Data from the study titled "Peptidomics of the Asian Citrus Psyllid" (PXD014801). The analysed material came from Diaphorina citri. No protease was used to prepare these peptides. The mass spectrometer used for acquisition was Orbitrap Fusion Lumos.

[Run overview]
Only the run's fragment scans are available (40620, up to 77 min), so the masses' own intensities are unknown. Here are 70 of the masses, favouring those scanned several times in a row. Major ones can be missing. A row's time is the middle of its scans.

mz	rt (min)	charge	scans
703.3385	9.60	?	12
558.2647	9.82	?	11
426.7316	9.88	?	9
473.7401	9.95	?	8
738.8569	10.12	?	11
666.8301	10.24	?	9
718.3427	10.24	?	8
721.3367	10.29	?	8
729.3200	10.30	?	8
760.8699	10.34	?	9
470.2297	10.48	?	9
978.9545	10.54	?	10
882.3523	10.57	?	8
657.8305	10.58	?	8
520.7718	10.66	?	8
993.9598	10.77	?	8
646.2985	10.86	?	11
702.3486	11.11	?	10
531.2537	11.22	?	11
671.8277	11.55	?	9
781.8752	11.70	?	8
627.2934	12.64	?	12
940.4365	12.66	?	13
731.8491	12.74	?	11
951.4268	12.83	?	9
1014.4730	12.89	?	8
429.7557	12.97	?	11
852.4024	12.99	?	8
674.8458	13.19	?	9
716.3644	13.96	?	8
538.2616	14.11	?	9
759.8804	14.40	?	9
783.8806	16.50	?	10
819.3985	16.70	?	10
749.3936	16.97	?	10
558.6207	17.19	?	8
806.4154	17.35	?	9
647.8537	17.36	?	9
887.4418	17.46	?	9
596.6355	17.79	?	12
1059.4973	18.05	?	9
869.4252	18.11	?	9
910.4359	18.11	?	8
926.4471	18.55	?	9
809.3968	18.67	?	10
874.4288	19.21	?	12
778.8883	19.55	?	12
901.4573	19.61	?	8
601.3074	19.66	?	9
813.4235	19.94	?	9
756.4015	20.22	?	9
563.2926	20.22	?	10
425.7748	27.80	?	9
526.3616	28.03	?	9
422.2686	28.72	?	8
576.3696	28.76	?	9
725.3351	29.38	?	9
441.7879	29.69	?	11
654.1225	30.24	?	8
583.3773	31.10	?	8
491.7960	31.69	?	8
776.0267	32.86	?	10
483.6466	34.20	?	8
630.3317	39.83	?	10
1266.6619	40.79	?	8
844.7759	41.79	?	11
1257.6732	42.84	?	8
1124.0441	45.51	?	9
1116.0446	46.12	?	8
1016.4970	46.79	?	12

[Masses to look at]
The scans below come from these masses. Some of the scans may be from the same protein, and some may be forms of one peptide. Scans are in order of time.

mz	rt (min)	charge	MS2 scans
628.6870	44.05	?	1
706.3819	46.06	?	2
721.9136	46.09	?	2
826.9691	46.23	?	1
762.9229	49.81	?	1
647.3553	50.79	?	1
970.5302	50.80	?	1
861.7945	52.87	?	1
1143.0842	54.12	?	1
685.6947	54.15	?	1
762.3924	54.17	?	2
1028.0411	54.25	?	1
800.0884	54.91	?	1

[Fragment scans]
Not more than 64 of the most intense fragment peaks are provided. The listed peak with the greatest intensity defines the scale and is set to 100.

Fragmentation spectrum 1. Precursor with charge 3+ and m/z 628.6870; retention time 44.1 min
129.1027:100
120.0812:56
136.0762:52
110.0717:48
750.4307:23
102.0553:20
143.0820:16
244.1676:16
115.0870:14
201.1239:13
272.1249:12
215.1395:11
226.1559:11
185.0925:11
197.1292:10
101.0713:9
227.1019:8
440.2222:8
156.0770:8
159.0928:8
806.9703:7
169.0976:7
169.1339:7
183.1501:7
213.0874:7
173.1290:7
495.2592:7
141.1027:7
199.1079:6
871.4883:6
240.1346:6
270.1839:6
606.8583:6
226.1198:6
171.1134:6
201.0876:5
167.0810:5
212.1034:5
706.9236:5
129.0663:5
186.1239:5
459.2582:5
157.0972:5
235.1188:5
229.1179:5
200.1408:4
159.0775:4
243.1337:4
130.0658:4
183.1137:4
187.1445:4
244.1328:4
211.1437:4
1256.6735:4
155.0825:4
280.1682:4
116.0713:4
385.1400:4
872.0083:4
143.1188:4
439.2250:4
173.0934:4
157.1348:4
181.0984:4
Proposed sequence: AAEISSILEERILGSAPK
How sure: high, 90%
From: ATP synthase subunit alpha, mitochondrial-like (LOC108253615, A0A3Q0JCM3)
Explained peaks: 129.1027 is y1-H2O | 750.4307 is y14 2+ | 102.0553 is imm. E | 143.0820 is b2 | 244.1676 is y2 | 115.0870 is a2 | 272.1249 is b3 | 226.1559 is y2-H2O | 806.9703 is y15 2+ | 871.4883 is y16 2+ | 606.8583 is y11 2+ | 459.2582 is y5 | 244.1328 is a3

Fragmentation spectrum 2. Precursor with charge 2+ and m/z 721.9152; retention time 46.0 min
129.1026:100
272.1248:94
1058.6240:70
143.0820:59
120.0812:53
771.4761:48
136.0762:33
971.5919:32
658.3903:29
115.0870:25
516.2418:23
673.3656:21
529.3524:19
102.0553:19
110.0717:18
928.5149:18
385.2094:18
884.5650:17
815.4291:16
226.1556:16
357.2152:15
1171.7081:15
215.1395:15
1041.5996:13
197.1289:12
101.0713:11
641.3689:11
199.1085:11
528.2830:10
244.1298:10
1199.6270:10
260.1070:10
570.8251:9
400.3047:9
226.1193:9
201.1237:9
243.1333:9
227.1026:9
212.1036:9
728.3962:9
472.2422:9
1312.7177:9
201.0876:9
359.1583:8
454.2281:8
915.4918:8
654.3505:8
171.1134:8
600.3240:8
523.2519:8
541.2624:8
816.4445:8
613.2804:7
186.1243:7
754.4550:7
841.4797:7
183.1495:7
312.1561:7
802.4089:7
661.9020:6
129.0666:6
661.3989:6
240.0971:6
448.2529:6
Proposed sequence: AAEISSILEERIL-[-0.9840]
How sure: very high, 99%
From: ATP synthase subunit alpha, mitochondrial-like (LOC108253615, A0A3Q0JCM3)
Explained peaks: 272.1248 is b3 | 1058.6240 is y9 | 143.0820 is b2 | 771.4761 is y6 | 971.5919 is y8 | 658.3903 is y5 | 115.0870 is a2 | 529.3524 is y4 | 102.0553 is imm. E | 385.2094 is b4 | 884.5650 is y7 | 357.2152 is a4 | 1171.7081 is y10 | 215.1395 is internal EI-CO | 1041.5996 is y9-NH3 | 641.3689 is y5-NH3 | 528.2830 is internal LEER | 244.1298 is a3 | 1199.6270 is b11 | 400.3047 is y3 | 201.1237 is internal IS | 243.1333 is internal EI | 472.2422 is b5 | 1312.7177 is b12 | 201.0876 is internal AE | 454.2281 is b5-H2O | 654.3505 is b7-H2O | 600.3240 is b11 2+ | 541.2624 is b6-H2O | 754.4550 is y6-NH3

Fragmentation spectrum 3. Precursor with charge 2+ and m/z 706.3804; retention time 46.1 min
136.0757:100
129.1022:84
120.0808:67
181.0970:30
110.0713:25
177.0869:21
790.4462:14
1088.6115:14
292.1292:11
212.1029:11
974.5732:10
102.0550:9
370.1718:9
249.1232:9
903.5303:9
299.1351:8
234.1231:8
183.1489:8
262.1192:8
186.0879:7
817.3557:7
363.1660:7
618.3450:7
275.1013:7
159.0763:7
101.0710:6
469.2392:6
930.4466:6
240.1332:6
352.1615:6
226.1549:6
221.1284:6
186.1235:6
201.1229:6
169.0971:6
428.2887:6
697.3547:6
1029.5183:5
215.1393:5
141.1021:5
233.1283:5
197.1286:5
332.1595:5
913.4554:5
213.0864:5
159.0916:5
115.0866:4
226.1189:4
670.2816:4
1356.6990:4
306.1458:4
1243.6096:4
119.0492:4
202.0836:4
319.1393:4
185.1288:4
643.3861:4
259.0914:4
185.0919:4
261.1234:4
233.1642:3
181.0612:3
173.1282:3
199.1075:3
Proposed sequence: KTVVTNFLANFTG
How sure: very high, 99%
From: ATP synthase subunit alpha, mitochondrial-like (LOC108253615, A0A3Q0JCM3)
Explained peaks: 120.0808 is imm. F | 177.0869 is y2 | 790.4462 is b7 | 1088.6115 is b10 | 974.5732 is b9 | 903.5303 is b8 | 363.1660 is internal TNF | 618.3450 is b11 2+ | 159.0763 is y2-H2O | 428.2887 is b4 | 306.1458 is y3-H2O | 643.3861 is b6

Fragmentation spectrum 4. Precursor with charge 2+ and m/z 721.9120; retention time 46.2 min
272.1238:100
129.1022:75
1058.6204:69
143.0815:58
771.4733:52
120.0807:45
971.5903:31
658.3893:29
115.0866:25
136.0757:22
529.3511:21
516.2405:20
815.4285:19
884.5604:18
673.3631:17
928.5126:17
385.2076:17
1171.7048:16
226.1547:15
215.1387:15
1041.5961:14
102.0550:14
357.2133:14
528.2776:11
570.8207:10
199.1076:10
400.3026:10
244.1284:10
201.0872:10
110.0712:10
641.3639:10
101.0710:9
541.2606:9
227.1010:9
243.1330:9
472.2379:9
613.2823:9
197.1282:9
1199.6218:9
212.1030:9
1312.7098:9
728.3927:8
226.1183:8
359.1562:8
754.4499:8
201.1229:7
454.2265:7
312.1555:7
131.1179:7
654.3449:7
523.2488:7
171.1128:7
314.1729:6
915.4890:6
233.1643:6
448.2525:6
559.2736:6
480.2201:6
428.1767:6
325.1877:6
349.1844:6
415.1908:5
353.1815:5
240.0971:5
The same precursor as scan 2 and at about the same time. Shared peaks include that scan's y3, y4, y5, y6, y7, y8, y9 and y10.
Proposed sequence: AAEISSILEERIL-[-0.9840]
How sure: very high, 99%
From: ATP synthase subunit alpha, mitochondrial-like (LOC108253615, A0A3Q0JCM3)
Explained peaks: 272.1238 is b3 | 1058.6204 is y9 | 143.0815 is b2 | 771.4733 is y6 | 971.5903 is y8 | 658.3893 is y5 | 115.0866 is a2 | 529.3511 is y4 | 884.5604 is y7 | 385.2076 is b4 | 1171.7048 is y10 | 215.1387 is internal EI-CO | 1041.5961 is y9-NH3 | 102.0550 is imm. E | 357.2133 is a4 | 528.2776 is internal LEER | 400.3026 is y3 | 244.1284 is a3 | 201.0872 is internal AE | 641.3639 is y5-NH3 | 541.2606 is b6-H2O | 243.1330 is internal EI | 472.2379 is b5 | 1199.6218 is b11 | 1312.7098 is b12 | 754.4499 is y6-NH3 | 201.1229 is internal IS | 454.2265 is b5-H2O | 131.1179 is y1 | 654.3449 is b7-H2O | 314.1729 is internal AEI | 559.2736 is b6 | 415.1908 is internal EER

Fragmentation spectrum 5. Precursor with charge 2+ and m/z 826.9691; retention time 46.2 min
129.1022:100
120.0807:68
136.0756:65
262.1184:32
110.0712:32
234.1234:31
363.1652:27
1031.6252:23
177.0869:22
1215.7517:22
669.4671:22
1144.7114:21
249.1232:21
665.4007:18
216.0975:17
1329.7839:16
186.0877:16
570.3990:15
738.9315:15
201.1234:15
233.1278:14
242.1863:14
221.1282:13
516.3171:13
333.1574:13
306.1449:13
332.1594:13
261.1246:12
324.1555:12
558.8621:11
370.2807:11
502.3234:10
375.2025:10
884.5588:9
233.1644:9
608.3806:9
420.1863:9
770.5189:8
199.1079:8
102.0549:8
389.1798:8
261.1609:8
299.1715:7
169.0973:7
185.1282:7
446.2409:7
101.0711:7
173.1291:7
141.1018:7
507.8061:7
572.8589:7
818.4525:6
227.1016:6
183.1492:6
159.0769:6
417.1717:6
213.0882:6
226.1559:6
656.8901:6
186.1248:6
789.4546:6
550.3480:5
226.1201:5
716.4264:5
Relative to scan 3, this peptide measures about 241.18 Da heavier. The peaks in common include that scan's y2. Shifted by that mass: that scan's b4 to 669.4671 (b6 here), b6 to 884.5588 (b8 here), b7 to 1031.6252 (b9 here), b8 to 1144.7114 (b10 here), b9 to 1215.7517 (b11 here).
Proposed sequence: KLKTVVTNFLANFTG
How sure: very high, 99%
From: ATP synthase subunit alpha, mitochondrial-like (LOC108253615, A0A3Q0JCM3)
Explained peaks: 120.0807 is imm. F | 363.1652 is internal TNF | 1031.6252 is b9 | 177.0869 is y2 | 1215.7517 is b11 | 669.4671 is b6 | 1144.7114 is b10 | 665.4007 is b12 2+ | 1329.7839 is b12 | 570.3990 is b5 | 738.9315 is b13 2+ | 242.1863 is b2 | 516.3171 is b9 2+ | 333.1574 is internal ANF | 306.1449 is y3-H2O | 324.1555 is y3 | 370.2807 is b3 | 375.2025 is internal NFL | 884.5588 is b8 | 608.3806 is b11 2+ | 420.1863 is y4-H2O | 770.5189 is b7 | 299.1715 is internal LAN | 446.2409 is internal NFLA | 507.8061 is b9-NH3 2+ | 572.8589 is b10 2+ | 818.4525 is parent-NH3 2+ | 159.0769 is y2-H2O | 656.8901 is b12-NH3 2+ | 789.4546 is b14 2+

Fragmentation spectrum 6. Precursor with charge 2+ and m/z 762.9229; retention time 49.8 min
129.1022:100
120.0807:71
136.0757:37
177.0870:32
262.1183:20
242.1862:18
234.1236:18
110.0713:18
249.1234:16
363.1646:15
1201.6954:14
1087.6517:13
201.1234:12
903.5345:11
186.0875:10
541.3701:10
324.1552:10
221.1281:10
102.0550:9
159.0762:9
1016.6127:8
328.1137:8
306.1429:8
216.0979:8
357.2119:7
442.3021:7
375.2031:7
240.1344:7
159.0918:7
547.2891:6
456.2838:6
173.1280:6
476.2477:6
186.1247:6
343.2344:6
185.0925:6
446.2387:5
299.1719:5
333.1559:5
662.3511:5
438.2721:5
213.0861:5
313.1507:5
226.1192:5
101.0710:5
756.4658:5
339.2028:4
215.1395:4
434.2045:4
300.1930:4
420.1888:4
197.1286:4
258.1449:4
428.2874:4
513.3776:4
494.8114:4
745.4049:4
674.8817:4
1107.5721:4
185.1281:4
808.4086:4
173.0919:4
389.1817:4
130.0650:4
Against scan 3, this peptide measures about 113.09 Da heavier. Shared peaks include that scan's y2. Shifted by that mass: scan 3's b4 to 541.3701 (b5 here), b6 to 756.4658 (b7 here), b7 to 903.5345 (b8 here), b8 to 1016.6127 (b9 here), b9 to 1087.6517 (b10 here).
Proposed sequence: LKTVVTNFLANFTG
How sure: very high, 99%
From: ATP synthase subunit alpha, mitochondrial-like (LOC108253615, A0A3Q0JCM3)
Explained peaks: 120.0807 is imm. F | 177.0870 is y2 | 242.1862 is b2 | 363.1646 is internal TNF | 1201.6954 is b11 | 1087.6517 is b10 | 903.5345 is b8 | 541.3701 is b5 | 324.1552 is y3 | 159.0762 is y2-H2O | 1016.6127 is b9 | 306.1429 is y3-H2O | 442.3021 is b4 | 375.2031 is internal NFL | 476.2477 is internal TNFL | 343.2344 is b3 | 446.2387 is internal NFLA | 299.1719 is internal LAN | 333.1559 is internal ANF | 756.4658 is b7 | 434.2045 is internal ANFT | 300.1930 is internal TVV | 420.1888 is y4-H2O | 428.2874 is internal KTVV | 513.3776 is a5 | 674.8817 is b12 2+

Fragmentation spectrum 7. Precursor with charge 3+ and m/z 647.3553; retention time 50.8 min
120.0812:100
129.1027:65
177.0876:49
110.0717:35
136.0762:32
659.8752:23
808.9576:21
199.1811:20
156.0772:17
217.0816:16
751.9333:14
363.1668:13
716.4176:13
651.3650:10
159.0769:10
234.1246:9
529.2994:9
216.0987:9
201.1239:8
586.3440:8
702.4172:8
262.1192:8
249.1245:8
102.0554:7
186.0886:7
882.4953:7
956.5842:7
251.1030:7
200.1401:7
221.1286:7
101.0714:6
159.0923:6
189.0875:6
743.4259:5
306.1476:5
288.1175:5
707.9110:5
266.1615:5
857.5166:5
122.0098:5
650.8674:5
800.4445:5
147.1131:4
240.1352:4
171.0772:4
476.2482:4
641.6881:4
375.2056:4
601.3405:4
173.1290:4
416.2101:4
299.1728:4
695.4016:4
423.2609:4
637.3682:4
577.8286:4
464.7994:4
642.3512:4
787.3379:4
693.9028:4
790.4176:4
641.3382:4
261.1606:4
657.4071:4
Compared with scan 5, this peptide measures about 287.12 Da heavier. Shared peaks include that scan's y2. Moved by the same mass, divided by the ion's charge: that scan's b2 to 529.2994 (b5 here), b5 to 857.5166 (b8 here), b6 to 956.5842 (b9 here), b9 2+ to 659.8752 (b12 2+ here), b10 2+ to 716.4176 (b13 2+ here).
Proposed sequence: TDAKLKTVVTNFLANFTG
How sure: very high, 99%
From: ATP synthase subunit alpha, mitochondrial-like (LOC108253615, A0A3Q0JCM3)
Explained peaks: 120.0812 is imm. F | 177.0876 is y2 | 659.8752 is b12 2+ | 808.9576 is b15 2+ | 217.0816 is b2 | 751.9333 is b14 2+ | 363.1668 is internal TNF | 716.4176 is b13 2+ | 651.3650 is b12-NH3 2+ | 159.0769 is y2-H2O | 234.1246 is internal NF-CO | 529.2994 is b5 | 216.0987 is internal TN | 201.1239 is internal TV | 586.3440 is b11 2+ | 262.1192 is internal NF | 249.1245 is internal FT | 186.0886 is internal AN | 882.4953 is b16 2+ | 956.5842 is b9 | 200.1401 is internal AK | 221.1286 is internal FT-CO | 189.0875 is a2 | 743.4259 is b14-NH3 2+ | 306.1476 is y3-H2O | 288.1175 is b3 | 707.9110 is b13-NH3 2+ | 857.5166 is b8 | 650.8674 is b12-H2O 2+ | 800.4445 is b15-NH3 2+ | 641.6881 is parent-NH3 3+ | 375.2056 is internal NFL | 173.1290 is internal TV-CO | 416.2101 is b4 | 299.1728 is internal LAN | 577.8286 is b11-NH3 2+ | 261.1606 is internal FL

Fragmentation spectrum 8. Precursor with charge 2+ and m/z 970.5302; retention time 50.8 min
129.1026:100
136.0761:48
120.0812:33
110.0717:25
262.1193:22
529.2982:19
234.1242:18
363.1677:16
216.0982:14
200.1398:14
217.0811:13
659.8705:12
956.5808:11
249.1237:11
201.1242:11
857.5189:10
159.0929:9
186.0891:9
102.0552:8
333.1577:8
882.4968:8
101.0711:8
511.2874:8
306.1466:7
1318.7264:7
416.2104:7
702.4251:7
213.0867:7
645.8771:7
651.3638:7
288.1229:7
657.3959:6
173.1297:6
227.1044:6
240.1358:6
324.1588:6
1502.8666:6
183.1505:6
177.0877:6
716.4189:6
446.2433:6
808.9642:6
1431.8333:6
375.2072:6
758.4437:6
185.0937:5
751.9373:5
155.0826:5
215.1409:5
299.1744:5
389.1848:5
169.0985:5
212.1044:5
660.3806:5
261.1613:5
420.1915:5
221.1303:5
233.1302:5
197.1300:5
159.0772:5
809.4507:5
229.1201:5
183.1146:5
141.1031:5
The same neutral mass as scan 7, in a different charge state and at about the same time. Shared peaks include that scan's b8, b9, b12 2+, b13 2+, b14 2+, b15 2+, b16 2+ and y2.
Proposed sequence: TDAKLKTVVTNFLANFTG
How sure: very high, 99%
From: ATP synthase subunit alpha, mitochondrial-like (LOC108253615, A0A3Q0JCM3)
Explained peaks: 120.0812 is imm. F | 529.2982 is b5 | 363.1677 is internal TNF | 217.0811 is b2 | 659.8705 is b12 2+ | 956.5808 is b9 | 857.5189 is b8 | 333.1577 is internal ANF | 882.4968 is b16 2+ | 511.2874 is b5-H2O | 306.1466 is y3-H2O | 1318.7264 is b12 | 416.2104 is b4 | 651.3638 is b12-NH3 2+ | 288.1229 is b3 | 657.3959 is b6 | 324.1588 is y3 | 1502.8666 is b14 | 177.0877 is y2 | 716.4189 is b13 2+ | 446.2433 is internal NFLA | 808.9642 is b15 2+ | 1431.8333 is b13 | 375.2072 is internal NFL | 758.4437 is b7 | 751.9373 is b14 2+ | 299.1744 is internal LAN | 420.1915 is y4-H2O | 159.0772 is y2-H2O

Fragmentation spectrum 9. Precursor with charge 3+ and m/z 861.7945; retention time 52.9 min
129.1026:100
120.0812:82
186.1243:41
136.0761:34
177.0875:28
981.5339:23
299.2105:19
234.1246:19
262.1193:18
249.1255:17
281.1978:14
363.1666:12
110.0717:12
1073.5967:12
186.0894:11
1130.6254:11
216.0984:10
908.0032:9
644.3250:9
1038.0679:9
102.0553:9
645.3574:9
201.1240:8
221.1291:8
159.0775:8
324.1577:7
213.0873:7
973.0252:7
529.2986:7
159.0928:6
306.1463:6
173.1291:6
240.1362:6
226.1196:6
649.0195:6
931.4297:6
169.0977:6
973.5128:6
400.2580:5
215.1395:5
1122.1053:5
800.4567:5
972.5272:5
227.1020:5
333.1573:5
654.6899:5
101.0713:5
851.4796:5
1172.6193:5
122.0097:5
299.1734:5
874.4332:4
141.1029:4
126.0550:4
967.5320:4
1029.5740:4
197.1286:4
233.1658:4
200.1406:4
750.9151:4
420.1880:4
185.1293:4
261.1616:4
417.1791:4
Against scan 8, this peptide measures about 643.32 Da heavier. Shared peaks include that scan's y2 and y3. Shifted by that mass, divided by the ion's charge: that scan's b3 to 931.4297 (b9 here), b5 to 1172.6193 (b11 here), b12 2+ to 981.5339 (b18 2+ here), b13 2+ to 1038.0679 (b19 2+ here), b14 2+ to 1073.5967 (b20 2+ here).
Proposed sequence: GKITEDTDAKLKTVVTNFLANFTG
How sure: very high, 99%
From: ATP synthase subunit alpha, mitochondrial-like (LOC108253615, A0A3Q0JCM3)
Explained peaks: 120.0812 is imm. F | 186.1243 is b2 | 177.0875 is y2 | 981.5339 is b18 2+ | 299.2105 is b3 | 234.1246 is internal NF-CO | 262.1193 is internal NF | 249.1255 is internal FT | 281.1978 is b3-H2O | 363.1666 is internal TNF | 1073.5967 is b20 2+ | 186.0894 is internal AN | 1130.6254 is b21 2+ | 216.0984 is internal TN | 908.0032 is b17 2+ | 644.3250 is b6 | 1038.0679 is b19 2+ | 102.0553 is imm. E | 201.1240 is internal TV | 221.1291 is internal FT-CO | 159.0775 is y2-H2O | 324.1577 is y3 | 973.0252 is b18-NH3 2+ | 529.2986 is b5 | 306.1463 is y3-H2O | 173.1291 is internal TV-CO | 931.4297 is b9 | 169.0977 is b2-NH3 | 400.2580 is b4 | 215.1395 is internal IT | 1122.1053 is b21-NH3 2+ | 800.4567 is b15 2+ | 972.5272 is b18-H2O 2+ | 333.1573 is internal ANF | 1172.6193 is b11 | 299.1734 is internal LAN | 141.1029 is b3-H2O 2+ | 1029.5740 is b19-NH3 2+ | 197.1286 is internal IT-H2O | 233.1658 is internal FL-CO | 200.1406 is internal AK | 750.9151 is b14 2+ | 420.1880 is y4-H2O | 185.1293 is internal LA | 261.1616 is internal FL

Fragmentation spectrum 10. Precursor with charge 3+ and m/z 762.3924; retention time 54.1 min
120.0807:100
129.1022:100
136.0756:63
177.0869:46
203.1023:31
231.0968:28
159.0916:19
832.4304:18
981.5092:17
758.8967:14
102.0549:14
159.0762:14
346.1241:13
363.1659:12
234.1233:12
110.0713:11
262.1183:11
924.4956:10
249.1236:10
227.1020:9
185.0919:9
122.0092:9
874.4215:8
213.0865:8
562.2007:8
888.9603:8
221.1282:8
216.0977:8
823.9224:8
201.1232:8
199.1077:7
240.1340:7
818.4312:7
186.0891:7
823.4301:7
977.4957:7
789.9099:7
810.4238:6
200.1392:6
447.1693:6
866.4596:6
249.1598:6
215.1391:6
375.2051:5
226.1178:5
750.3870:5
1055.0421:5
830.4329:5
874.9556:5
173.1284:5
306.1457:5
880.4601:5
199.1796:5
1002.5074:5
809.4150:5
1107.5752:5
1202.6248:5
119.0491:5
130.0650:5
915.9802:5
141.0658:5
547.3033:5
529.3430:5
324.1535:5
Against scan 9, the neutral mass is about 298.21 Da lighter. Shared peaks include that scan's y2 and y3. Shifted by that mass, divided by the ion's charge: scan 9's b5 to 231.0968 (b2 here), b6 to 346.1241 (b3 here), b11 to 874.4215 (b8 here), b17 2+ to 758.8967 (b14 2+ here), b18 2+ to 832.4304 (b15 2+ here).
Proposed sequence: TEDTDAKLKTVVTNFLANFTG
How sure: very high, 99%
From: ATP synthase subunit alpha, mitochondrial-like (LOC108253615, A0A3Q0JCM3)
Explained peaks: 120.0807 is imm. F | 177.0869 is y2 | 203.1023 is a2 | 231.0968 is b2 | 832.4304 is b15 2+ | 981.5092 is b18 2+ | 758.8967 is b14 2+ | 102.0549 is imm. E | 159.0762 is y2-H2O | 346.1241 is b3 | 363.1659 is internal TNF | 234.1233 is internal NF-CO | 262.1183 is internal NF | 924.4956 is b17 2+ | 249.1236 is internal FT | 874.4215 is b8 | 213.0865 is b2-H2O | 562.2007 is b5 | 888.9603 is b16 2+ | 221.1282 is internal FT-CO | 216.0977 is internal TN | 823.9224 is b15-NH3 2+ | 201.1232 is internal TV | 186.0891 is internal AN | 823.4301 is b15-H2O 2+ | 200.1392 is internal AK | 447.1693 is b4 | 375.2051 is internal NFL | 750.3870 is b14-NH3 2+ | 1055.0421 is b19 2+ | 173.1284 is internal TV-CO | 306.1457 is y3-H2O | 880.4601 is b16-NH3 2+ | 1002.5074 is b9 | 1202.6248 is b11 | 915.9802 is b17-NH3 2+ | 324.1535 is y3

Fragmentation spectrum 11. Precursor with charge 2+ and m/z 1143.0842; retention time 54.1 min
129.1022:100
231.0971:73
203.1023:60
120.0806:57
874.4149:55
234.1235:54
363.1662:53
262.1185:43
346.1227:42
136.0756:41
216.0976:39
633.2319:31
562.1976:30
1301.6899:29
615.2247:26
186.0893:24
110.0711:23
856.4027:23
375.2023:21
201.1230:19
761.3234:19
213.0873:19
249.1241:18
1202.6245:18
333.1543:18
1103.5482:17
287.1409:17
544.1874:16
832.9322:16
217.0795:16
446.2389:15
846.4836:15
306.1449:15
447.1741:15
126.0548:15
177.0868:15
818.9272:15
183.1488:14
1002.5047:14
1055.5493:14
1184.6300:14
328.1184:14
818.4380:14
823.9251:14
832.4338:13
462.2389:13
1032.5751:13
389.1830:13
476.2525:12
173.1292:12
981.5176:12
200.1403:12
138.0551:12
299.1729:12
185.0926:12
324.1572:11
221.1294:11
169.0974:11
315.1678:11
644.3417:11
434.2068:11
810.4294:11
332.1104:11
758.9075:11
Same neutral mass as scan 10, at another charge and at about the same time. Recurring here: scan 10's b8, b9, b11, b14 2+, b15 2+, b18 2+, y2 and y3.
Proposed sequence: TEDTDAKLKTVVTNFLANFTG
How sure: very high, 99%
From: ATP synthase subunit alpha, mitochondrial-like (LOC108253615, A0A3Q0JCM3)
Explained peaks: 231.0971 is b2 | 203.1023 is a2 | 120.0806 is imm. F | 874.4149 is b8 | 234.1235 is internal NF-CO | 363.1662 is internal TNF | 262.1185 is internal NF | 346.1227 is b3 | 216.0976 is internal TN | 633.2319 is b6 | 562.1976 is b5 | 1301.6899 is b12 | 615.2247 is b6-H2O | 856.4027 is b8-H2O | 375.2023 is internal NFL | 201.1230 is internal TV | 761.3234 is b7 | 213.0873 is b2-H2O | 249.1241 is internal FT | 1202.6245 is b11 | 333.1543 is internal ANF | 1103.5482 is b10 | 544.1874 is b5-H2O | 832.9322 is b15 2+ isotope | 217.0795 is internal DT | 446.2389 is internal NFLA | 306.1449 is y3-H2O | 447.1741 is b4 | 177.0868 is y2 | 1002.5047 is b9 | 1184.6300 is b11-H2O | 328.1184 is b3-H2O | 823.9251 is b15-NH3 2+ | 832.4338 is b15 2+ | 476.2525 is internal TNFL | 173.1292 is internal TV-CO | 981.5176 is b18 2+ | 200.1403 is internal AK | 299.1729 is internal LAN | 324.1572 is y3 | 221.1294 is internal FT-CO | 315.1678 is internal DAK | 332.1104 is internal DTD | 758.9075 is b14 2+

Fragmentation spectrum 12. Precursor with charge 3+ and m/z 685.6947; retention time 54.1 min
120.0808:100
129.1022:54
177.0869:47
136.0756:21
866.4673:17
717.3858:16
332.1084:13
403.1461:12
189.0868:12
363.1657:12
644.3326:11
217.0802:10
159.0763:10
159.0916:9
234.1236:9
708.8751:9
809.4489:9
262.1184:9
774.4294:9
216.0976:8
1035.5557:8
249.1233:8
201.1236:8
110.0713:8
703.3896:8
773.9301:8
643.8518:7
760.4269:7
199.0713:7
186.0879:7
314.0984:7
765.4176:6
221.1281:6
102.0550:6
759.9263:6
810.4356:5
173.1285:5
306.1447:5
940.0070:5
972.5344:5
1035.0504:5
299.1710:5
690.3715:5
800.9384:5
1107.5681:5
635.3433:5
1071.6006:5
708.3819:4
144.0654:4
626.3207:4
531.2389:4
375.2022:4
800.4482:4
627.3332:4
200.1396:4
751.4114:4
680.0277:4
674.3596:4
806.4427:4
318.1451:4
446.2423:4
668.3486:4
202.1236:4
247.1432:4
Compared with scan 8, the neutral mass is about 115.02 Da heavier. The peaks in common include that scan's y2. Moved by the same mass, divided by the ion's charge: that scan's b3 to 403.1461 (b4 here), b4 to 531.2389 (b5 here), b8 to 972.5344 (b9 here), b9 to 1071.6006 (b10 here), b12 2+ to 717.3858 (b13 2+ here).
Proposed sequence: DTDAKLKTVVTNFLANFTG
How sure: very high, 99%
From: ATP synthase subunit alpha, mitochondrial-like (LOC108253615, A0A3Q0JCM3)
Explained peaks: 120.0808 is imm. F | 177.0869 is y2 | 866.4673 is b16 2+ | 717.3858 is b13 2+ | 332.1084 is b3 | 403.1461 is b4 | 189.0868 is a2 | 363.1657 is internal TNF | 644.3326 is b6 | 217.0802 is b2 | 159.0763 is y2-H2O | 234.1236 is internal NF-CO | 708.8751 is b13-NH3 2+ | 809.4489 is b15 2+ | 262.1184 is internal NF | 774.4294 is b14 2+ isotope | 216.0976 is internal TN | 249.1233 is internal FT | 201.1236 is internal TV | 773.9301 is b14 2+ | 643.8518 is b12 2+ | 199.0713 is b2-H2O | 186.0879 is internal AN | 314.0984 is b3-H2O | 765.4176 is b14-NH3 2+ | 221.1281 is internal FT-CO | 173.1285 is internal TV-CO | 306.1447 is y3-H2O | 940.0070 is b17 2+ | 972.5344 is b9 | 299.1710 is internal LAN | 800.9384 is b15-NH3 2+ | 635.3433 is b12-NH3 2+ | 1071.6006 is b10 | 708.3819 is b13-H2O 2+ | 626.3207 is b6-H2O | 531.2389 is b5 | 375.2022 is internal NFL | 800.4482 is b15-H2O 2+ | 200.1396 is internal AK | 680.0277 is parent-NH3 3+ | 446.2423 is internal NFLA

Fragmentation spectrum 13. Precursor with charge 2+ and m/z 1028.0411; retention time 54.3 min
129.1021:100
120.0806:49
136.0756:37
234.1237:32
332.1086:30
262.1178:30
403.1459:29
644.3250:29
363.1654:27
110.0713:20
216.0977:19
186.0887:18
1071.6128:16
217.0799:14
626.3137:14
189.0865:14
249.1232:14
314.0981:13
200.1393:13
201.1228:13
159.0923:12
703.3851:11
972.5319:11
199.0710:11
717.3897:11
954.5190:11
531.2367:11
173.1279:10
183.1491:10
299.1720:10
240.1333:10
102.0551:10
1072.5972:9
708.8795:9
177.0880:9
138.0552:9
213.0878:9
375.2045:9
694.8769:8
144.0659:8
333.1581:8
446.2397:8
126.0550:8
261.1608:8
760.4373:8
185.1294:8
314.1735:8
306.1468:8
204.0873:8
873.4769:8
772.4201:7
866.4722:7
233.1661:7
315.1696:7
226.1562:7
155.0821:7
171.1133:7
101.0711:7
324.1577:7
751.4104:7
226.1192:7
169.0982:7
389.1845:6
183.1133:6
Same neutral mass as scan 12, in a different charge state and at about the same time. Recurring here: scan 12's b4, b5, b6, b9, b10, b13 2+, b16 2+ and y2.
Proposed sequence: DTDAKLKTVVTNFLANFTG
How sure: very high, 99%
From: ATP synthase subunit alpha, mitochondrial-like (LOC108253615, A0A3Q0JCM3)
Explained peaks: 120.0806 is imm. F | 332.1086 is b3 | 403.1459 is b4 | 644.3250 is b6 | 363.1654 is internal TNF | 1071.6128 is b10 | 217.0799 is b2 | 626.3137 is b6-H2O | 189.0865 is a2 | 314.0981 is b3-H2O | 972.5319 is b9 | 199.0710 is b2-H2O | 717.3897 is b13 2+ | 954.5190 is b9-H2O | 531.2367 is b5 | 299.1720 is internal LAN | 708.8795 is b13-NH3 2+ | 177.0880 is y2 | 375.2045 is internal NFL | 333.1581 is internal ANF | 446.2397 is internal NFLA | 306.1468 is y3-H2O | 873.4769 is b8 | 772.4201 is b7 | 866.4722 is b16 2+ | 324.1577 is y3

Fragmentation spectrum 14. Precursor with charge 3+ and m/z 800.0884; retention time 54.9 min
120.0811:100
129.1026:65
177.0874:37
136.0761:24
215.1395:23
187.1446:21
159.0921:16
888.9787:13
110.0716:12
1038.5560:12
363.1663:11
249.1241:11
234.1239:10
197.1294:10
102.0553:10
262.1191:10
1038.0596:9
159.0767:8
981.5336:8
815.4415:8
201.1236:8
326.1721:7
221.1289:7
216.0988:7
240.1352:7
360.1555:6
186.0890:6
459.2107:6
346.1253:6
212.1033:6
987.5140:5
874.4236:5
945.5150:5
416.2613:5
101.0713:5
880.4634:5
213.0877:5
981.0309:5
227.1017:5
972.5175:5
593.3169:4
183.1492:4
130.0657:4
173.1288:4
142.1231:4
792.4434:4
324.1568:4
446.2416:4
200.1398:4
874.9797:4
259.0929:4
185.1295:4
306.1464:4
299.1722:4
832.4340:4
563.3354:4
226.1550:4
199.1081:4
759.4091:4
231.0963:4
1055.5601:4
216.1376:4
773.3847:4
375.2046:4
Relative to scan 10, this peptide measures about 113.09 Da heavier. Recurring here: that scan's y2 and y3. Shifted by that mass, divided by the ion's charge: scan 10's b3 to 459.2107 (b4 here), b8 to 987.5140 (b9 here), b14 2+ to 815.4415 (b15 2+ here), b15 2+ to 888.9787 (b16 2+ here), b16 2+ to 945.5150 (b17 2+ here).
Proposed sequence: ITEDTDAKLKTVVTNFLANFTG
How sure: high, 90%
From: ATP synthase subunit alpha, mitochondrial-like (LOC108253615, A0A3Q0JCM3)
Explained peaks: 120.0811 is imm. F | 177.0874 is y2 | 215.1395 is b2 | 187.1446 is a2 | 888.9787 is b16 2+ | 1038.5560 is b19 2+ isotope | 363.1663 is internal TNF | 249.1241 is internal FT | 234.1239 is internal NF-CO | 197.1294 is b2-H2O | 102.0553 is imm. E | 262.1191 is internal NF | 1038.0596 is b19 2+ | 159.0767 is y2-H2O | 981.5336 is b18 2+ isotope | 815.4415 is b15 2+ | 201.1236 is internal TV | 326.1721 is b3-H2O | 221.1289 is internal FT-CO | 216.0988 is internal TN | 186.0890 is internal AN | 459.2107 is b4 | 346.1253 is internal TED | 987.5140 is b9 | 874.4236 is b8 | 945.5150 is b17 2+ | 880.4634 is b16-NH3 2+ | 213.0877 is internal TE-H2O | 981.0309 is b18 2+ | 972.5175 is b18-NH3 2+ | 173.1288 is internal TV-CO | 324.1568 is y3 | 446.2416 is internal NFLA | 200.1398 is internal AK | 185.1295 is internal LA | 306.1464 is y3-H2O | 299.1722 is internal LAN | 231.0963 is internal TE | 375.2046 is internal NFL

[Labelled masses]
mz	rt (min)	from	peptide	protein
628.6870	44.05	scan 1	AAEISSILEERILGSAPK	ATP synthase subunit alpha, mitochondrial-like (A0A3Q0JCM3)
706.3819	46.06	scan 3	KTVVTNFLANFTG	ATP synthase subunit alpha, mitochondrial-like (A0A3Q0JCM3)
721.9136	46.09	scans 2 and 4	AAEISSILEERIL-[-0.9840]	ATP synthase subunit alpha, mitochondrial-like (A0A3Q0JCM3)
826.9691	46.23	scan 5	KLKTVVTNFLANFTG	ATP synthase subunit alpha, mitochondrial-like (A0A3Q0JCM3)
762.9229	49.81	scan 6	LKTVVTNFLANFTG	ATP synthase subunit alpha, mitochondrial-like (A0A3Q0JCM3)
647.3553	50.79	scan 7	TDAKLKTVVTNFLANFTG	ATP synthase subunit alpha, mitochondrial-like (A0A3Q0JCM3)
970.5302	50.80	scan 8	TDAKLKTVVTNFLANFTG	ATP synthase subunit alpha, mitochondrial-like (A0A3Q0JCM3)
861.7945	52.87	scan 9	GKITEDTDAKLKTVVTNFLANFTG	ATP synthase subunit alpha, mitochondrial-like (A0A3Q0JCM3)
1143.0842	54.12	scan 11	TEDTDAKLKTVVTNFLANFTG	ATP synthase subunit alpha, mitochondrial-like (A0A3Q0JCM3)
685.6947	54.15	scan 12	DTDAKLKTVVTNFLANFTG	ATP synthase subunit alpha, mitochondrial-like (A0A3Q0JCM3)
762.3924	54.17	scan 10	TEDTDAKLKTVVTNFLANFTG	ATP synthase subunit alpha, mitochondrial-like (A0A3Q0JCM3)
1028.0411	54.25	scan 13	DTDAKLKTVVTNFLANFTG	ATP synthase subunit alpha, mitochondrial-like (A0A3Q0JCM3)
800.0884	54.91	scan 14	ITEDTDAKLKTVVTNFLANFTG	ATP synthase subunit alpha, mitochondrial-like (A0A3Q0JCM3)

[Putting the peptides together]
- Scans 1, 2, 3, 4, 5, 6, 7, 8, 9, 10, 11, 12, 13 and 14: 10 peptides of ATP synthase subunit alpha, mitochondrial-like (LOC108253615, A0A3Q0JCM3). These scans cover residues 43-60 and 523-546 of its 546 residues.